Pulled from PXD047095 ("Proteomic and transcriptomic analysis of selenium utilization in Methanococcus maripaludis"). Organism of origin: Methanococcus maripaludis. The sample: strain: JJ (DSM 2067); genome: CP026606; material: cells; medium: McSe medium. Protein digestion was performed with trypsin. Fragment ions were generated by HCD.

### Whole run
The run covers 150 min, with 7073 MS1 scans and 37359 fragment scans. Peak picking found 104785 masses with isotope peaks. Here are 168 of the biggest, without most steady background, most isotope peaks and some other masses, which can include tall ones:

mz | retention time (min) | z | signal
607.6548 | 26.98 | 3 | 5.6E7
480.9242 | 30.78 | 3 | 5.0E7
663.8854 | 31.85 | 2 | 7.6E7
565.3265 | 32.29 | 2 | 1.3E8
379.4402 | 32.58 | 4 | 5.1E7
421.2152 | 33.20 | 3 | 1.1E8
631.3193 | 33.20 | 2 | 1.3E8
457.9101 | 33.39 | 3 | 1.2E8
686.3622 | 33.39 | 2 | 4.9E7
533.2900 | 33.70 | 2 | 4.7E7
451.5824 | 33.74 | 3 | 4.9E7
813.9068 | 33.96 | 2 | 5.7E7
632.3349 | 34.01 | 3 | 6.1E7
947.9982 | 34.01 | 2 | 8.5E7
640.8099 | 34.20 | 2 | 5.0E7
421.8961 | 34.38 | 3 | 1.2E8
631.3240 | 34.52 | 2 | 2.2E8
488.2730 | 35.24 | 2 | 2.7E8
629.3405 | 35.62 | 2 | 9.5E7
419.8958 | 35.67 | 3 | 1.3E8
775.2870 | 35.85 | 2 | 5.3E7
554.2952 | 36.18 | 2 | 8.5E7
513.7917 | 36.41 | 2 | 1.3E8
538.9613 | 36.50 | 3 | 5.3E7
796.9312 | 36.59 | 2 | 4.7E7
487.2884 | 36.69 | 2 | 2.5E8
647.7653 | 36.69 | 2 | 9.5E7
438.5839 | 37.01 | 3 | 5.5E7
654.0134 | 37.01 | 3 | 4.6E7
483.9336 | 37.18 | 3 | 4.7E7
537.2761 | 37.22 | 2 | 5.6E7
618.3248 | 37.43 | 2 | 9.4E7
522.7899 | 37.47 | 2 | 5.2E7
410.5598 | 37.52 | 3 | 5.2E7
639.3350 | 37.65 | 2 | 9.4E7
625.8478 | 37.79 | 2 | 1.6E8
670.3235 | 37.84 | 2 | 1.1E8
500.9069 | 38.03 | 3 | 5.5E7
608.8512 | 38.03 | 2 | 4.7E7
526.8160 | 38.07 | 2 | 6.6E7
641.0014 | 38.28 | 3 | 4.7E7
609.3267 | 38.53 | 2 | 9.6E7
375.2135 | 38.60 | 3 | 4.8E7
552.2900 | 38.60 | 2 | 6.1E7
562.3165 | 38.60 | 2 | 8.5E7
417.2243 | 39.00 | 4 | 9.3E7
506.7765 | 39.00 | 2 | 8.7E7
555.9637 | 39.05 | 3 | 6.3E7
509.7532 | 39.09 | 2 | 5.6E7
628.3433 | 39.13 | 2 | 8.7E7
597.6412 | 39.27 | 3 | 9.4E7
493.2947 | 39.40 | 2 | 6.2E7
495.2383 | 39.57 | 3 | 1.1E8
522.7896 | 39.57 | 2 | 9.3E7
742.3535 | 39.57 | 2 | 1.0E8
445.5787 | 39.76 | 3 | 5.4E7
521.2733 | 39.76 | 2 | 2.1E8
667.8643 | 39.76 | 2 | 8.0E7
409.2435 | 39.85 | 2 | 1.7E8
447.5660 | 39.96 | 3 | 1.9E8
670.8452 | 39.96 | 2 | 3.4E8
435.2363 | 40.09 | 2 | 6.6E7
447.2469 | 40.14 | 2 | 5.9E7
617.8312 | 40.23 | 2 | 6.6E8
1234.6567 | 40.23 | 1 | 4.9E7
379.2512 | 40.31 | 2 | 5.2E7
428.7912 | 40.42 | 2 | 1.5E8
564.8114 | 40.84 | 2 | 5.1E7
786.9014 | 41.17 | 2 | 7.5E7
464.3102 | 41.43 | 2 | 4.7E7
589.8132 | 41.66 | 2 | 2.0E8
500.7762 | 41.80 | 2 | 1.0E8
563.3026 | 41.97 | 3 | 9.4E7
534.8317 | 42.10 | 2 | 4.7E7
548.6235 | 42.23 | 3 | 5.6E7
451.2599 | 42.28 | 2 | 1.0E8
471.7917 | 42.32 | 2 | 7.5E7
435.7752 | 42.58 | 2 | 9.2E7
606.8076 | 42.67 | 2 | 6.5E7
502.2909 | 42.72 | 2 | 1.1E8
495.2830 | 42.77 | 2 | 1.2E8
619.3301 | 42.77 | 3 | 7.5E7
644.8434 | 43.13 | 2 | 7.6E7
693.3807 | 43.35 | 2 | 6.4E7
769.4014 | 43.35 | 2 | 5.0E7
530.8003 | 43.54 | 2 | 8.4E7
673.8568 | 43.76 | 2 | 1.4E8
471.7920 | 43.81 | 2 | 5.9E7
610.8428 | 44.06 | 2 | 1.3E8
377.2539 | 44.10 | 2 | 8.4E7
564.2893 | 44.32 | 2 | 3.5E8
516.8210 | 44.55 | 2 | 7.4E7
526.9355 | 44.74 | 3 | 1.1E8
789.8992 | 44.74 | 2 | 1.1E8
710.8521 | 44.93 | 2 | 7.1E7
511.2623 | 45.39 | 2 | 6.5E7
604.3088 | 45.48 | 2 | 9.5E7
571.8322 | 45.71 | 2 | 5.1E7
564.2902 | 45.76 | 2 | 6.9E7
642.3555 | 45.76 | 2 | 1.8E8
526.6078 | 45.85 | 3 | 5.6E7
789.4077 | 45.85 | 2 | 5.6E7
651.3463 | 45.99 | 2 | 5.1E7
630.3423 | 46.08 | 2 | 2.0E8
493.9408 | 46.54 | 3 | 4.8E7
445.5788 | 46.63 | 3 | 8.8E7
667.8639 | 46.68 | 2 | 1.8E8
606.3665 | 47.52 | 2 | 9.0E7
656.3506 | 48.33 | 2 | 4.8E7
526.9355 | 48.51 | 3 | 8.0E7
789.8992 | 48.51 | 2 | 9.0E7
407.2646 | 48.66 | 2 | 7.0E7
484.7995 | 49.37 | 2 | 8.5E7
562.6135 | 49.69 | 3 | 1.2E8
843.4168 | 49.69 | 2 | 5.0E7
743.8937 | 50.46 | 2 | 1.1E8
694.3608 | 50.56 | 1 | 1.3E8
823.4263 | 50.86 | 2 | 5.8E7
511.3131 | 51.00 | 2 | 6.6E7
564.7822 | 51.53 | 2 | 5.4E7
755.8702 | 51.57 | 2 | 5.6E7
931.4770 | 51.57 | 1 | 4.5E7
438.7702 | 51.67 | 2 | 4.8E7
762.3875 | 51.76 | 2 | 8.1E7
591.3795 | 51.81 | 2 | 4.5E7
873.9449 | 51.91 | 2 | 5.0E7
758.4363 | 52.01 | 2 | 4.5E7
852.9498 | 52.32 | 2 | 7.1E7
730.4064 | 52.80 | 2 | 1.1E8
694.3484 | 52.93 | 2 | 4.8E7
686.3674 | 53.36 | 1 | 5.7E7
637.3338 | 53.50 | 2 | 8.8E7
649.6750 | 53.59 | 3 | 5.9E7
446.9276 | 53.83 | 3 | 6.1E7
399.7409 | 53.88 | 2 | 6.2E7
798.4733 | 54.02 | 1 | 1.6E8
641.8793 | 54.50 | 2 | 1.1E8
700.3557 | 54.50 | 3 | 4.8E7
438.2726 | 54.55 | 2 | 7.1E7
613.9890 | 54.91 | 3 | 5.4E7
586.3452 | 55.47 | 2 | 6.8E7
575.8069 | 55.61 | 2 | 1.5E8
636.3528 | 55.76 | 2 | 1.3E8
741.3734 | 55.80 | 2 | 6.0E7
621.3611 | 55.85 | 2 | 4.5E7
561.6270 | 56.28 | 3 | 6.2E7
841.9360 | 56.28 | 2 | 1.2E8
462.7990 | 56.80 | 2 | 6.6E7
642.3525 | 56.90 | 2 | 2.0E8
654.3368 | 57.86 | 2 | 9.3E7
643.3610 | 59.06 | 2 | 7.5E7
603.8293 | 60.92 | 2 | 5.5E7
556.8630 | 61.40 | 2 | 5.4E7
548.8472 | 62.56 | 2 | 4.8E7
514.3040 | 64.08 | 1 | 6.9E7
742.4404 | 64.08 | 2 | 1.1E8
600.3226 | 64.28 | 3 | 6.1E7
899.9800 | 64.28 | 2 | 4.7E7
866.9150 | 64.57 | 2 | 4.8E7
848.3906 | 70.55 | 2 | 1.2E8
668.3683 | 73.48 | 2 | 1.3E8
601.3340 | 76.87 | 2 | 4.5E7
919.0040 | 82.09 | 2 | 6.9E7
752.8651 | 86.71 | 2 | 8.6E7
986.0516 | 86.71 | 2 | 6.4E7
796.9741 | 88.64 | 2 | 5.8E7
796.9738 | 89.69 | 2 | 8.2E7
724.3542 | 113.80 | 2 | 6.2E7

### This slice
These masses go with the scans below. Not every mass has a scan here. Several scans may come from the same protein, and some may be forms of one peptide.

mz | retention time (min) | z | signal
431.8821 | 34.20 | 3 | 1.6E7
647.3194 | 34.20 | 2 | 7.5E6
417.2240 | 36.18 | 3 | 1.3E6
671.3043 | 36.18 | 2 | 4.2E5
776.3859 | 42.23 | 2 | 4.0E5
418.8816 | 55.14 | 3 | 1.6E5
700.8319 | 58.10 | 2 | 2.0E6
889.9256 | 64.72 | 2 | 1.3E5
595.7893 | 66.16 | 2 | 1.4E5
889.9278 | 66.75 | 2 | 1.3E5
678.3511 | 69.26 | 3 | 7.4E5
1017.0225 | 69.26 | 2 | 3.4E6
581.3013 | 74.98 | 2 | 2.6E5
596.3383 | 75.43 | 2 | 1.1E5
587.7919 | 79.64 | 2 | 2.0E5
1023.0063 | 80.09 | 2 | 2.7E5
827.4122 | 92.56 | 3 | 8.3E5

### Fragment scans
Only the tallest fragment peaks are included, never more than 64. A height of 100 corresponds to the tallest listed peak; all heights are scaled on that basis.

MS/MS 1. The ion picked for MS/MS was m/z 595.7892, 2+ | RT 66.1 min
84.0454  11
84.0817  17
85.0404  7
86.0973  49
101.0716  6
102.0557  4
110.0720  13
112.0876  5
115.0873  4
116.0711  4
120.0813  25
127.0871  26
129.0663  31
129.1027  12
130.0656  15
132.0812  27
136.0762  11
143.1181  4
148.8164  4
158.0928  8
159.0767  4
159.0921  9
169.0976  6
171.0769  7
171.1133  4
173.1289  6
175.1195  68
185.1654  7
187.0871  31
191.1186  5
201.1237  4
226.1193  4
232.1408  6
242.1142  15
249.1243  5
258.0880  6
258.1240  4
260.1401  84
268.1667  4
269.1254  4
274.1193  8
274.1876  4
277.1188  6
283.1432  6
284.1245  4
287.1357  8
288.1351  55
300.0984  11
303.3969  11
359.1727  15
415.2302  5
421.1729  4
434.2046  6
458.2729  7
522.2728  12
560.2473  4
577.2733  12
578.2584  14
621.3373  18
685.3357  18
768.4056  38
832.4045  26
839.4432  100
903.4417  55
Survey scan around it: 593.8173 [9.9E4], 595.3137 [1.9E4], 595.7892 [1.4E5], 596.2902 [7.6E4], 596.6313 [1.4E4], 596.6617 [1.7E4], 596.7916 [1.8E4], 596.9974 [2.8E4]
Candidate sequences:
* TWAFYTM(+15.99)VR - confident, 99%
Fragment matches: 175.1195 y1+, 274.1876 y2+, 522.2728 y4+, 685.3357 y5+, 832.4045 y6+, 903.4417 y7+, 288.1351 b2+, 359.1727 b3+, 158.0928 y1-NH3+, 458.2729 y4-CH4SO+, 621.3373 y5-CH4SO+, 768.4056 y6-CH4SO+, 839.4432 y7-CH4SO+, 260.1401 a2+, 112.0876 imm(R-NH3), 120.0813 imm(F), 136.0762 imm(Y), 159.0921 imm(W)

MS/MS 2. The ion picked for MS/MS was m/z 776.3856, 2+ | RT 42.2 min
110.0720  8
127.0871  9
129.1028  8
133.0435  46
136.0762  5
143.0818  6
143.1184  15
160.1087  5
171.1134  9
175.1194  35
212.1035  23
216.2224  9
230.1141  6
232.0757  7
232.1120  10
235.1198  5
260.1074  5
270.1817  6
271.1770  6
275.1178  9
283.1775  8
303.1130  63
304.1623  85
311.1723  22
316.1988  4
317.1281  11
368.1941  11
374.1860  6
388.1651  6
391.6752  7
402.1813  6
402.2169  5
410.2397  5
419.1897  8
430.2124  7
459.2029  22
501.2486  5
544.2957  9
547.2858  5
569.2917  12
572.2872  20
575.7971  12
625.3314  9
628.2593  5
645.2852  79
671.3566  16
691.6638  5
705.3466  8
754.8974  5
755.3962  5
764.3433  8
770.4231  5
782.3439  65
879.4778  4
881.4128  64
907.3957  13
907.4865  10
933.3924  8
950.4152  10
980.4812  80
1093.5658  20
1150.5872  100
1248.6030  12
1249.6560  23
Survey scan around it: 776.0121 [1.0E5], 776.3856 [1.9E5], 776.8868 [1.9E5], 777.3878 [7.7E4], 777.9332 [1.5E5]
Candidate sequences:
* AAC(+57.02)VGIVVHPEDER - confident, 99%
Fragment matches: 175.1194 y1+, 304.1623 y2+, 419.1897 y3+, 645.2852 y5+, 782.3439 y6+, 881.4128 y7+, 980.4812 y8+, 1093.5658 y9+, 547.2858 y9++, 1150.5872 y10+, 575.7971 y10++, 1249.6560 y11+, 625.3314 y11++, 705.3466 y12++, 143.0818 b2+, 303.1130 b3+, 402.1813 b4+, 459.2029 b5+, 572.2872 b6+, 671.3566 b7+, 770.4231 b8+, 907.4865 b9+, 1248.6030 b12+, 628.2593 y5-NH3+, 275.1178 a3+, 374.1860 a4+, 544.2957 a6+, 143.1184 internal GI-CO, 171.1134 internal GI, 232.0757 internal AC(+57.02), 232.1120 internal C(+57.02)V-CO, 235.1198 internal HP, 260.1074 internal C(+57.02)V, 270.1817 internal VGI, 317.1281 internal C(+57.02)VG, 388.1651 internal AC(+57.02)VG, 430.2124 internal C(+57.02)VGI, 110.0720 imm(H), 133.0435 imm(C(cam))

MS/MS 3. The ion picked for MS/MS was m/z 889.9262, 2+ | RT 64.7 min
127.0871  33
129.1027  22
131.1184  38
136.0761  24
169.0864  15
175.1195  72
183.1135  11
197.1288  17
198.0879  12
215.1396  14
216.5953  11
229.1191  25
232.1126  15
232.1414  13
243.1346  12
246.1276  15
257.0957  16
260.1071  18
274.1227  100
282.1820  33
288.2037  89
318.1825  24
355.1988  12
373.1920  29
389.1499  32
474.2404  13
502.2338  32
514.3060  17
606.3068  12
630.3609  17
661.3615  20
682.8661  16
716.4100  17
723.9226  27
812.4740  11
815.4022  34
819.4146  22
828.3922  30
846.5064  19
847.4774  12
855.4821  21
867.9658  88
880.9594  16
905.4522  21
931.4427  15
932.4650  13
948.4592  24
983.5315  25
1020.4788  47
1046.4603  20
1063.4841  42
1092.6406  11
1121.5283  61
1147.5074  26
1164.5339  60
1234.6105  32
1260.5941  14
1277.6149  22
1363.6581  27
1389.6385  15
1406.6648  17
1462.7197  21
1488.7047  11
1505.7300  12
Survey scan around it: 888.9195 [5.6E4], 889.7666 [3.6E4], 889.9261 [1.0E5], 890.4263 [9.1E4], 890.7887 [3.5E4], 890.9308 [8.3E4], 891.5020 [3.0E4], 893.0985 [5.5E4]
Candidate sequences:
* LC(+57.02)VELTDENVEK(+43.01)MR - probable, 90%
Fragment matches: 175.1195 y1+, 606.3068 y4+, 819.4146 y6+, 948.4592 y7+, 1063.4841 y8+, 1164.5339 y9+, 1277.6149 y10+, 1406.6648 y11+, 1505.7300 y12+, 274.1227 b2+, 373.1920 b3+, 502.2338 b4+, 1046.4603 y8-NH3+, 1147.5074 y9-NH3+, 1260.5941 y10-NH3+, 1389.6385 y11-NH3+, 1488.7047 y12-NH3+, 246.1276 a2+, 474.2404 a4+, 389.1499 internal C(+57.02)VE

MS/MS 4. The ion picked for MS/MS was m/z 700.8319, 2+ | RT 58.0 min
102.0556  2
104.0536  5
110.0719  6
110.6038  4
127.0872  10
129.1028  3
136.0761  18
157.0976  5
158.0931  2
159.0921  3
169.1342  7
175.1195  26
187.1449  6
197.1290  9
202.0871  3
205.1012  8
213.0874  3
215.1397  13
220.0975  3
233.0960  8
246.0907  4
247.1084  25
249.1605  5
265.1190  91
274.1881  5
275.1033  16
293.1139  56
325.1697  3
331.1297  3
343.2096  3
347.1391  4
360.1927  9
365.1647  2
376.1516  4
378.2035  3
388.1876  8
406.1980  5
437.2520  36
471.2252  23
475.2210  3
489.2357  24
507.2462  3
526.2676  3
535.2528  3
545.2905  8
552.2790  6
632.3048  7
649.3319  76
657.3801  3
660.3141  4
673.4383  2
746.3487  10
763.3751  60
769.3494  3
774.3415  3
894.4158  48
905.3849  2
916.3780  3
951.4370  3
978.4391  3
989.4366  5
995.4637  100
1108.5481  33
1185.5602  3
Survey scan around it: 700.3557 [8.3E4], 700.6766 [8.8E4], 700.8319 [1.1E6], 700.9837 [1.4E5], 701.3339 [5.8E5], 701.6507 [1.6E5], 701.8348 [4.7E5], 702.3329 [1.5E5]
Candidate sequences:
* EYITMNPDYVR - confident, 99%
Fragment matches: 175.1195 y1+, 274.1881 y2+, 437.2520 y3+, 552.2790 y4+, 649.3319 y5+, 325.1697 y5++, 763.3751 y6+, 894.4158 y7+, 995.4637 y8+, 1108.5481 y9+, 293.1139 b2+, 406.1980 b3+, 507.2462 b4+, 158.0931 y1-NH3+, 535.2528 y4-NH3+, 632.3048 y5-NH3+, 746.3487 y6-NH3+, 978.4391 y8-NH3+, 275.1033 b2-H2O+, 388.1876 b3-H2O+, 489.2357 b4-H2O+, 102.0556 a1+, 265.1190 a2+, 378.2035 a3+, 187.1449 internal IT-CO, 197.1290 internal IT-H2O, 205.1012 internal TM-CO, 213.0874 internal PD, 215.1397 internal IT, 233.0960 internal TM, 246.0907 internal MN, 347.1391 internal TMN, 376.1516 internal PDY, 475.2210 internal PDYV, 104.0536 imm(M), 136.0761 imm(Y)

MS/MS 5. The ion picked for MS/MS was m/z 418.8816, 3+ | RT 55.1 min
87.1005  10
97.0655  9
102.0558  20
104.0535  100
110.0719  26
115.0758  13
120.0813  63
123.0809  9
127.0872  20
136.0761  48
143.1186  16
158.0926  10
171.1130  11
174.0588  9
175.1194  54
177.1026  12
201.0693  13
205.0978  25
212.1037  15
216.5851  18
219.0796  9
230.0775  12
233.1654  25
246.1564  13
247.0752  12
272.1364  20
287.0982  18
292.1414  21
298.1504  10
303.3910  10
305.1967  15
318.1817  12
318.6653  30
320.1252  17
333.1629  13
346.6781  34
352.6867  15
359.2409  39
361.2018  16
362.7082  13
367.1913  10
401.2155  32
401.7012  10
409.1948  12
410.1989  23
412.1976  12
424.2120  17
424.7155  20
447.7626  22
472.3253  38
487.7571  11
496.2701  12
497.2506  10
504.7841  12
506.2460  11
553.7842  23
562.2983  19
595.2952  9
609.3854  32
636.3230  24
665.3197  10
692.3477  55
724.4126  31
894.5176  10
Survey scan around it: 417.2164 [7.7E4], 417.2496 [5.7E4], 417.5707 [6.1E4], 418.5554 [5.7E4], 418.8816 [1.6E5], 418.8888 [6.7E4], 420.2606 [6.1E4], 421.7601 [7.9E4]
Candidate sequences:
* MDNGLDHILAR - confident, 99%
Fragment matches: 175.1194 y1+, 246.1564 y2+, 359.2409 y3+, 472.3253 y4+, 609.3854 y5+, 305.1967 y5++, 724.4126 y6+, 362.7082 y6++, 894.5176 y8+, 447.7626 y8++, 504.7841 y9++, 562.2983 y10++, 247.0752 b2+, 158.0926 y1-NH3+, 496.2701 y9-NH3++, 553.7842 y10-NH3++, 219.0796 a2+, 287.0982 internal DNG, 104.0535 imm(M), 110.0719 imm(H)

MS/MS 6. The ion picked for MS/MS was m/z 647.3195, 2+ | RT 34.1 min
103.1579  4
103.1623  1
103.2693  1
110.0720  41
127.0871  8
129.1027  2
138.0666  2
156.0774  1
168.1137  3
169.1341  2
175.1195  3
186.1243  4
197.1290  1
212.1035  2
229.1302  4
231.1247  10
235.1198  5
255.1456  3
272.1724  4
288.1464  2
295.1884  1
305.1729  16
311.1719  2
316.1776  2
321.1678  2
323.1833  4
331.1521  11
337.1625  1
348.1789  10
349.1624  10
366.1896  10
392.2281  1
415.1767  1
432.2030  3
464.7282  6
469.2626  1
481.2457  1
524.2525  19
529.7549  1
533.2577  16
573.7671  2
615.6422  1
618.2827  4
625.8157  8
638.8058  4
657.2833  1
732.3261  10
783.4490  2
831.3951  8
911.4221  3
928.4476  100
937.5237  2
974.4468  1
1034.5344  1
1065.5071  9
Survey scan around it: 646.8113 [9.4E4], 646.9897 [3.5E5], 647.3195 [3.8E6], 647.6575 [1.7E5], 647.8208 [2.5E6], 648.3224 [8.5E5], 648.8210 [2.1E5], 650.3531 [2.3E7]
Candidate sequences:
* GK(+43.01)HPVNWC(+57.02)PR - likely, 75%
* (+43.01)-GKHPVNWC(+57.02)PR - unlikely, 10%
Fragment matches (best match): 175.1195 y1+, 272.1724 y2+, 432.2030 y3+, 618.2827 y4+, 732.3261 y5+, 831.3951 y6+, 928.4476 y7+, 464.7282 y7++, 1065.5071 y8+, 533.2577 y8++, 229.1302 b2+, 366.1896 b3+, 255.1456 y2-NH3+, 415.1767 y3-NH3+, 911.4221 y7-NH3+, 212.1035 b2-NH3+, 348.1789 b3-H2O+, 349.1624 b3-NH3+, 638.8058 prec-NH3++, 169.1341 internal PV-CO, 197.1290 internal PV, 235.1198 internal HP, 311.1719 internal PVN, 657.2833 internal PVNWC(+57.02), 110.0720 imm(H)

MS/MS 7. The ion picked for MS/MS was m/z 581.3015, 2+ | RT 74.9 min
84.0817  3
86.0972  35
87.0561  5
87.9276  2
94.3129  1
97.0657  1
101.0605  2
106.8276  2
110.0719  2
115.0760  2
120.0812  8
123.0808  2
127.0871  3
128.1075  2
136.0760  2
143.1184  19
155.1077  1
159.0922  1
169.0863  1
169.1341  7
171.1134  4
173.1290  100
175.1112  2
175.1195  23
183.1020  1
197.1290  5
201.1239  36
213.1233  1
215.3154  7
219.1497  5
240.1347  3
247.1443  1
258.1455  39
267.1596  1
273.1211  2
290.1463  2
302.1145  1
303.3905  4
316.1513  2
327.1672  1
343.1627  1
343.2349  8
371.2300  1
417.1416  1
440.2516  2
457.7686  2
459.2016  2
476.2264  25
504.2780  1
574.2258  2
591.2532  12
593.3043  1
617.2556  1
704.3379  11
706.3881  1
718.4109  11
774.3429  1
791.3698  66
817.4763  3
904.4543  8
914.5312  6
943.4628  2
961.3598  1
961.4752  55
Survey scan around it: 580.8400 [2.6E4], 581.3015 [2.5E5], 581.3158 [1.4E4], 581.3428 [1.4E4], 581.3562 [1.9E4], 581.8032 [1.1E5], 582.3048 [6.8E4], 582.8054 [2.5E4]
Candidate sequences:
* SLGISIDWDR - confident, 99%
Fragment matches: 175.1195 y1+, 290.1463 y2+, 476.2264 y3+, 591.2532 y4+, 704.3379 y5+, 791.3698 y6+, 904.4543 y7+, 961.4752 y8+, 201.1239 b2+, 258.1455 b3+, 371.2300 b4+, 273.1211 y2-NH3+, 459.2016 y3-NH3+, 574.2258 y4-NH3+, 774.3429 y6-NH3+, 943.4628 y8-H2O+, 240.1347 b3-H2O+, 440.2516 b5-H2O+, 173.1290 a2+, 343.2349 a4+, 143.1184 internal LG-CO, 171.1134 internal LG, 302.1145 internal DW, 316.1513 internal SID, 417.1416 internal DWD, 86.0972 imm(L/I), 159.0922 imm(W)

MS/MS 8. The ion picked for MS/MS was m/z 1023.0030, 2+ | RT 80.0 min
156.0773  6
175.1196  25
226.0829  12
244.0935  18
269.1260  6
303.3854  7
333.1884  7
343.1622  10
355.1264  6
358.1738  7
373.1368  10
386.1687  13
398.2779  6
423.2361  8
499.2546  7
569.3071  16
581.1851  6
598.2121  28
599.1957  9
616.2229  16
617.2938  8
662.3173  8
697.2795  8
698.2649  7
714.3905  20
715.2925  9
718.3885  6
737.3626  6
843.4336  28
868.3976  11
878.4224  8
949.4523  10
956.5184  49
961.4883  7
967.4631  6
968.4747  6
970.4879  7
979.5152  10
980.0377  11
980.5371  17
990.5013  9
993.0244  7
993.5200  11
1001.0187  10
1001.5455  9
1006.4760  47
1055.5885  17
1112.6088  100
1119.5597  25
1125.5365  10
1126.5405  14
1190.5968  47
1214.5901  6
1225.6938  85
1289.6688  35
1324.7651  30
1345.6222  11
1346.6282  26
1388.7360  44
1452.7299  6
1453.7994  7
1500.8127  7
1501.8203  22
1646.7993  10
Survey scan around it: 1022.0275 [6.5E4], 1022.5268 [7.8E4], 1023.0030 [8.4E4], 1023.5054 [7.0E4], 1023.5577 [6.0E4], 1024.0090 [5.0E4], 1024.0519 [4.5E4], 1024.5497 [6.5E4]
Candidate sequences:
* M(+15.99)HLGHGLNWTYMDIIAR as its M+1 isotope - possible, 40%
Fragment matches: 175.1196 y1+, 718.3885 y6+, 1452.7299 y12+, 1646.7993 y14+, 990.5013 prec-CH4SO++

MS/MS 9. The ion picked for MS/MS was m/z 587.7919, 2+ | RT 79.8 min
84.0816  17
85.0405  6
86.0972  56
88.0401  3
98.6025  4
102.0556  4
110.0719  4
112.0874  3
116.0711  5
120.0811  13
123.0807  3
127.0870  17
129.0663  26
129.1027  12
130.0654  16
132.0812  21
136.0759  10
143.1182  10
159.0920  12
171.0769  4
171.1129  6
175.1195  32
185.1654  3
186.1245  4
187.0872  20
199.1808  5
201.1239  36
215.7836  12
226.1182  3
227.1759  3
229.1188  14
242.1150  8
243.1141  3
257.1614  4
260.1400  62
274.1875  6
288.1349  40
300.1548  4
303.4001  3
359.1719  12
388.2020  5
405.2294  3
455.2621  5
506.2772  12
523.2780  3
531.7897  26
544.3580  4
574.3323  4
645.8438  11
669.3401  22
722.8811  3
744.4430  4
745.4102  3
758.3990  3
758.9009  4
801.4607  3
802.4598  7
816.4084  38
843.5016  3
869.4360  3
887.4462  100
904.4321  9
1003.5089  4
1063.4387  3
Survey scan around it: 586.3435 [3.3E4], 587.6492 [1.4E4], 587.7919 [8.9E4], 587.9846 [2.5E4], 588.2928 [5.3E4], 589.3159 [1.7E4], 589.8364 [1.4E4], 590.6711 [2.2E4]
Relative to scan 1, the neutral mass is about 15.99 Da lighter. Recurring here: scan 1's b2+, b3+, y1+ and y2+. Shifted by that mass: that scan's y4+ to 506.2772, y5+ to 669.3401, y6+ to 816.4084, y7+ to 887.4462.
Candidate sequences:
* TWAFYTMVR - confident, 99%
Fragment matches: 175.1195 y1+, 274.1875 y2+, 405.2294 y3+, 506.2772 y4+, 669.3401 y5+, 816.4084 y6+, 887.4462 y7+, 288.1349 b2+, 359.1719 b3+, 257.1614 y2-NH3+, 388.2020 y3-NH3+, 869.4360 y7-H2O+, 260.1400 a2+, 112.0874 imm(R-NH3), 120.0811 imm(F), 136.0759 imm(Y), 159.0920 imm(W)

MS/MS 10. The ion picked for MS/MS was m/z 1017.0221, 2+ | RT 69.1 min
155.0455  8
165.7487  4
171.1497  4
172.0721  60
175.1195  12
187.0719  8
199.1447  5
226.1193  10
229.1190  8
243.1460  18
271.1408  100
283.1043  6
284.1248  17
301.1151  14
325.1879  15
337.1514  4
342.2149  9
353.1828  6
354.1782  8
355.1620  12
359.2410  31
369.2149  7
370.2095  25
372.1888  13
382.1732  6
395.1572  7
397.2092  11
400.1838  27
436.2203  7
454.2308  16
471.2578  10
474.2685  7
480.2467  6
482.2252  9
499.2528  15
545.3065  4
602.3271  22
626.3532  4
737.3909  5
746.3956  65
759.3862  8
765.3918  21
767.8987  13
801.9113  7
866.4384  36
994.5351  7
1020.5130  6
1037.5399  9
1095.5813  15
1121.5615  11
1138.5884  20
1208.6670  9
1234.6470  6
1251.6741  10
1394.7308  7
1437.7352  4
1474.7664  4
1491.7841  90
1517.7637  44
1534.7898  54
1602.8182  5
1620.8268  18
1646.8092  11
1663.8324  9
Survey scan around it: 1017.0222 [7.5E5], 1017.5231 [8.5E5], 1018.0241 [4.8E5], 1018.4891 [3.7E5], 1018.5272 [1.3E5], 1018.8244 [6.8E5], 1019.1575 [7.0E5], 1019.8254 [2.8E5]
Candidate sequences:
* GNVVEPGEITK(+43.01)TYGADALR - probable, 90%
Fragment matches: 175.1195 y1+, 359.2410 y3+, 474.2685 y4+, 545.3065 y5+, 602.3271 y6+, 765.3918 y7+, 866.4384 y8+, 1037.5399 y9+, 1138.5884 y10+, 1251.6741 y11+, 1437.7352 y13+, 1534.7898 y14+, 767.8987 y14++, 1663.8324 y15+, 172.0721 b2+, 271.1408 b3+, 370.2095 b4+, 499.2528 b5+, 342.2149 y3-NH3+, 1020.5130 y9-NH3+, 1121.5615 y10-NH3+, 1234.6470 y11-NH3+, 1517.7637 y14-NH3+, 759.3862 y14-NH3++, 1646.8092 y15-NH3+, 155.0455 b2-NH3+, 353.1828 b4-NH3+, 482.2252 b5-NH3+, 243.1460 a3+, 471.2578 a5+, 171.1497 internal VV-CO, 187.0719 internal GE, 199.1447 internal VV, 229.1190 internal VE, 284.1248 internal EPG, 397.2092 internal PGEI, 436.2203 internal K(+43.01)TY

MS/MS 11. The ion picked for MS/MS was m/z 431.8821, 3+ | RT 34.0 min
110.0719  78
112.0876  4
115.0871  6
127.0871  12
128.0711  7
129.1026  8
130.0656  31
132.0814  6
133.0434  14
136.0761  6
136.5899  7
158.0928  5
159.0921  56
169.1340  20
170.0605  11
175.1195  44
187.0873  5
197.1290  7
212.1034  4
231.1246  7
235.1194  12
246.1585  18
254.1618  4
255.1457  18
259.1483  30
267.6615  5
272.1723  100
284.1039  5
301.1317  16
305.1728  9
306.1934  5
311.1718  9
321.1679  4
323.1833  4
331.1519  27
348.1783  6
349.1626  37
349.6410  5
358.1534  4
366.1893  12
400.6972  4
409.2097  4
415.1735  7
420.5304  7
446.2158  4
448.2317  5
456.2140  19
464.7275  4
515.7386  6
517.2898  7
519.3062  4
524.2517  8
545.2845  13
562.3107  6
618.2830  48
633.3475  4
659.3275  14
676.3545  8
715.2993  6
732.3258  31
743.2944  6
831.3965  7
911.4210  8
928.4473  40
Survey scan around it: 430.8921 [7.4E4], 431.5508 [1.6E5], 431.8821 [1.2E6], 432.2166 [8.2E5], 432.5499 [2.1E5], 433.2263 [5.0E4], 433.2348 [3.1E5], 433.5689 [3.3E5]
Candidate sequences:
* GK(+43.01)HPVNWC(+57.02)PR - possible, 55%
* (+43.01)-GKHPVNWC(+57.02)PR - unlikely, 35%
Fragment matches (best match): 175.1195 y1+, 272.1723 y2+, 136.5899 y2++, 618.2830 y4+, 732.3258 y5+, 831.3965 y6+, 928.4473 y7+, 464.7275 y7++, 366.1893 b3+, 562.3107 b5+, 676.3545 b6+, 158.0928 y1-NH3+, 254.1618 y2-H2O+, 255.1457 y2-NH3+, 415.1735 y3-NH3+, 301.1317 y4-NH3++, 715.2993 y5-NH3+, 358.1534 y5-NH3++, 911.4210 y7-NH3+, 456.2140 y7-NH3++, 212.1034 b2-NH3+, 348.1783 b3-H2O+, 349.1626 b3-NH3+, 446.2158 b4-NH3+, 545.2845 b5-NH3+, 659.3275 b6-NH3+, 169.1340 internal PV-CO, 197.1290 internal PV, 235.1194 internal HP, 311.1718 internal PVN, 448.2317 internal HPVN, 110.0719 imm(H), 112.0876 imm(R-NH3), 133.0434 imm(C(cam)), 159.0921 imm(W)

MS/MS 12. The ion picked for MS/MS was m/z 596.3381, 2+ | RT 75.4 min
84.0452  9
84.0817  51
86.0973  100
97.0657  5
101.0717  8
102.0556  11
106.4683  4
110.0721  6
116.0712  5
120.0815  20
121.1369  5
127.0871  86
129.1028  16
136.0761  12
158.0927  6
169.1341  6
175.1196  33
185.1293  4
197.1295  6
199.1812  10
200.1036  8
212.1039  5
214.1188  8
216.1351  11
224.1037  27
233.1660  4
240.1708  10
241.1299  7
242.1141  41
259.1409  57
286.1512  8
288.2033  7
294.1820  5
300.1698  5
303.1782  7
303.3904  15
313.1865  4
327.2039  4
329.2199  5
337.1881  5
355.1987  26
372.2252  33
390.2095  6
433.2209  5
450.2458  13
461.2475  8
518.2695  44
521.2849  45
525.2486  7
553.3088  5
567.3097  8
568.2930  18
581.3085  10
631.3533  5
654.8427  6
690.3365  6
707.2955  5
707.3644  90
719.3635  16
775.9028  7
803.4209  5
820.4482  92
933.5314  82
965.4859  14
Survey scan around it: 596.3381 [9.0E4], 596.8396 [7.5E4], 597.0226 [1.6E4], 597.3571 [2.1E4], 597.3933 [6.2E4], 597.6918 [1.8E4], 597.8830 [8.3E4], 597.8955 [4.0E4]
Candidate sequences:
* SK(+43.01)ILWAFQR - probable, 85%
* (+43.01)-SKILWAFQR - unlikely, 5%
Fragment matches (best match): 175.1196 y1+, 303.1782 y2+, 450.2458 y3+, 521.2849 y4+, 707.3644 y5+, 820.4482 y6+, 933.5314 y7+, 259.1409 b2+, 372.2252 b3+, 158.0927 y1-NH3+, 286.1512 y2-NH3+, 433.2209 y3-NH3+, 690.3365 y5-NH3+, 803.4209 y6-NH3+, 241.1299 b2-H2O+, 242.1141 b2-NH3+, 355.1987 b3-NH3+, 300.1698 internal LW, 84.0452 imm(Q-NH3), 86.0973 imm(L/I), 101.0717 imm(Q), 120.0815 imm(F)

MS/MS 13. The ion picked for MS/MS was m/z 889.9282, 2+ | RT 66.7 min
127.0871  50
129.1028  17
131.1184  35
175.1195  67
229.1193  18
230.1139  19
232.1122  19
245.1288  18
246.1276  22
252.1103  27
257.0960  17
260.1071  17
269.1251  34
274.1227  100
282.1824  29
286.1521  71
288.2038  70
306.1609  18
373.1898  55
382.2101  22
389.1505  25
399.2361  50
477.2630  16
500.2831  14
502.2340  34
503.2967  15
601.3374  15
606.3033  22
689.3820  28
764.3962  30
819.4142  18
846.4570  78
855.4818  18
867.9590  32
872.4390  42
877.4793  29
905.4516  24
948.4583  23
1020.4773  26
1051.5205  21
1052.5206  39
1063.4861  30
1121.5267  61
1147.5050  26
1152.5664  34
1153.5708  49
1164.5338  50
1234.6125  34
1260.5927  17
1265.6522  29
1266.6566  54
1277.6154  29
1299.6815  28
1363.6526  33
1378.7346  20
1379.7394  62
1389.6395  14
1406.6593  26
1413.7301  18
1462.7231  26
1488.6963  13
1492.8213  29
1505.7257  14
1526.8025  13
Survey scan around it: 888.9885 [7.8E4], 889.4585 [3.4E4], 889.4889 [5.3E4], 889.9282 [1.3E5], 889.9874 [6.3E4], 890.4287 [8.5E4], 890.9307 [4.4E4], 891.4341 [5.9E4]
The same precursor as scan 3, but 2 min later. Shared peaks include that scan's y4+, y6+, y7+, y8+, y9+, y10+, y11+ and y12+.
Candidate sequences:
* LC(+57.02)VELTDENVEK(+43.01)MR - probable, 90%
Fragment matches: 175.1195 y1+, 306.1609 y2+, 477.2630 y3+, 606.3033 y4+, 819.4142 y6+, 948.4583 y7+, 1063.4861 y8+, 1164.5338 y9+, 1277.6154 y10+, 1406.6593 y11+, 1505.7257 y12+, 274.1227 b2+, 373.1898 b3+, 502.2340 b4+, 1147.5050 y9-NH3+, 1260.5927 y10-NH3+, 1389.6395 y11-NH3+, 1488.6963 y12-NH3+, 246.1276 a2+, 389.1505 internal C(+57.02)VE

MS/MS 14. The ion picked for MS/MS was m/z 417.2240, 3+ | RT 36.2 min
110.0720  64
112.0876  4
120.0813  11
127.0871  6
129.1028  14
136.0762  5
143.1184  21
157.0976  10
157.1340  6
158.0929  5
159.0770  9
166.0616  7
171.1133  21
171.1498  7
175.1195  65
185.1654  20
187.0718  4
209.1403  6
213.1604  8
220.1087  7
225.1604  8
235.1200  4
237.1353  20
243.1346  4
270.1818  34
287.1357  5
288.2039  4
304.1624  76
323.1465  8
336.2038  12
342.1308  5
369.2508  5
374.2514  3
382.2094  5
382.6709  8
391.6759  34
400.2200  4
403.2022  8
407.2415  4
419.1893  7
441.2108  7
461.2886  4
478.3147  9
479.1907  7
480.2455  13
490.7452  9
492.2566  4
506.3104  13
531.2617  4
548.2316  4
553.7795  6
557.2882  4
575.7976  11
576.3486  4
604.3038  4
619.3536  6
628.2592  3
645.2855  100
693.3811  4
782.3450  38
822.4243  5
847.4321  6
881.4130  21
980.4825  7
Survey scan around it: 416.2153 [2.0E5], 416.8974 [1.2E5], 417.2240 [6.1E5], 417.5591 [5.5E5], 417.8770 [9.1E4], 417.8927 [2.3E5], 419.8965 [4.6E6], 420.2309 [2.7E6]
Compared with scan 2, the neutral mass is about 302.11 Da lighter. The peaks in common include scan 2's y1+, y2+, y3+, y5+, y6+, y7+, y8+ and y10++. Moved by the same mass: that scan's b5+ to 157.0976 (b2+ here), b6+ to 270.1818 (b3+ here), b7+ to 369.2508 (b4+ here).
Candidate sequences:
* VGIVVHPEDER - confident, 99%
Fragment matches: 175.1195 y1+, 304.1624 y2+, 419.1893 y3+, 548.2316 y4+, 645.2855 y5+, 323.1465 y5++, 782.3450 y6+, 391.6759 y6++, 881.4130 y7+, 441.2108 y7++, 980.4825 y8+, 490.7452 y8++, 575.7976 y10++, 157.0976 b2+, 270.1818 b3+, 369.2508 b4+, 158.0929 y1-NH3+, 287.1357 y2-NH3+, 628.2592 y5-NH3+, 382.6709 y6-H2O++, 129.1028 a2+, 143.1184 internal GI-CO, 171.1133 internal GI, 185.1654 internal IV-CO, 209.1403 internal VH-CO, 213.1604 internal IV, 235.1200 internal HP, 237.1353 internal VH, 336.2038 internal VVH, 342.1308 internal PED, 479.1907 internal HPED, 110.0720 imm(H), 112.0876 imm(R-NH3)

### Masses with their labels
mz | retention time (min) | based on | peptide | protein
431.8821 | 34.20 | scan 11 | GK(+43.01)HPVNWC(+57.02)PR (site uncertain) | valS
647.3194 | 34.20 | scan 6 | GK(+43.01)HPVNWC(+57.02)PR (site uncertain) | valS
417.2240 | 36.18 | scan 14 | VGIVVHPEDER | valS
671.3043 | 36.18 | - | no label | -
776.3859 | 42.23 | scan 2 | AAC(+57.02)VGIVVHPEDER | valS
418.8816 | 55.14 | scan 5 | MDNGLDHILAR | rnp3
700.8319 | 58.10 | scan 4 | EYITMNPDYVR | valS
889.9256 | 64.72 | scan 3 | LC(+57.02)VELTDENVEK(+43.01)MR | valS
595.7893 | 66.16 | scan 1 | TWAFYTM(+15.99)VR | valS
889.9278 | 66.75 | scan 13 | LC(+57.02)VELTDENVEK(+43.01)MR | valS
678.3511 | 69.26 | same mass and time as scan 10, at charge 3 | GNVVEPGEITK(+43.01)TYGADALR | valS
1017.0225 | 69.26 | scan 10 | GNVVEPGEITK(+43.01)TYGADALR | valS
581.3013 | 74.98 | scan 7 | SLGISIDWDR | valS
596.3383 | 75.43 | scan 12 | SK(+43.01)ILWAFQR (site uncertain) | rnp3
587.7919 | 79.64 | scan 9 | TWAFYTMVR | valS
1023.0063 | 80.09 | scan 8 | M(+15.99)HLGHGLNWTYMDIIAR as its M+1 isotope (only a guess) | valS, if the peptide is right
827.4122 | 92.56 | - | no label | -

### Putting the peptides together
- Scans 1, 2, 3, 4, 6, 7, 9, 10, 11, 13 and 14: 8 peptides of Valine--tRNA ligase (valS, Q6LZP0). These scans cover residues 110-123, 128-148, 166-175, 220-233, 494-502 and 534-552 of its 886 residues. Scan 8 may belong here too.
- Scans 5 and 12: 2 peptides of Ribonuclease P protein component 3 (rnp3, P60781). These scans cover residues 114-124 and 149-157 of its 232 residues.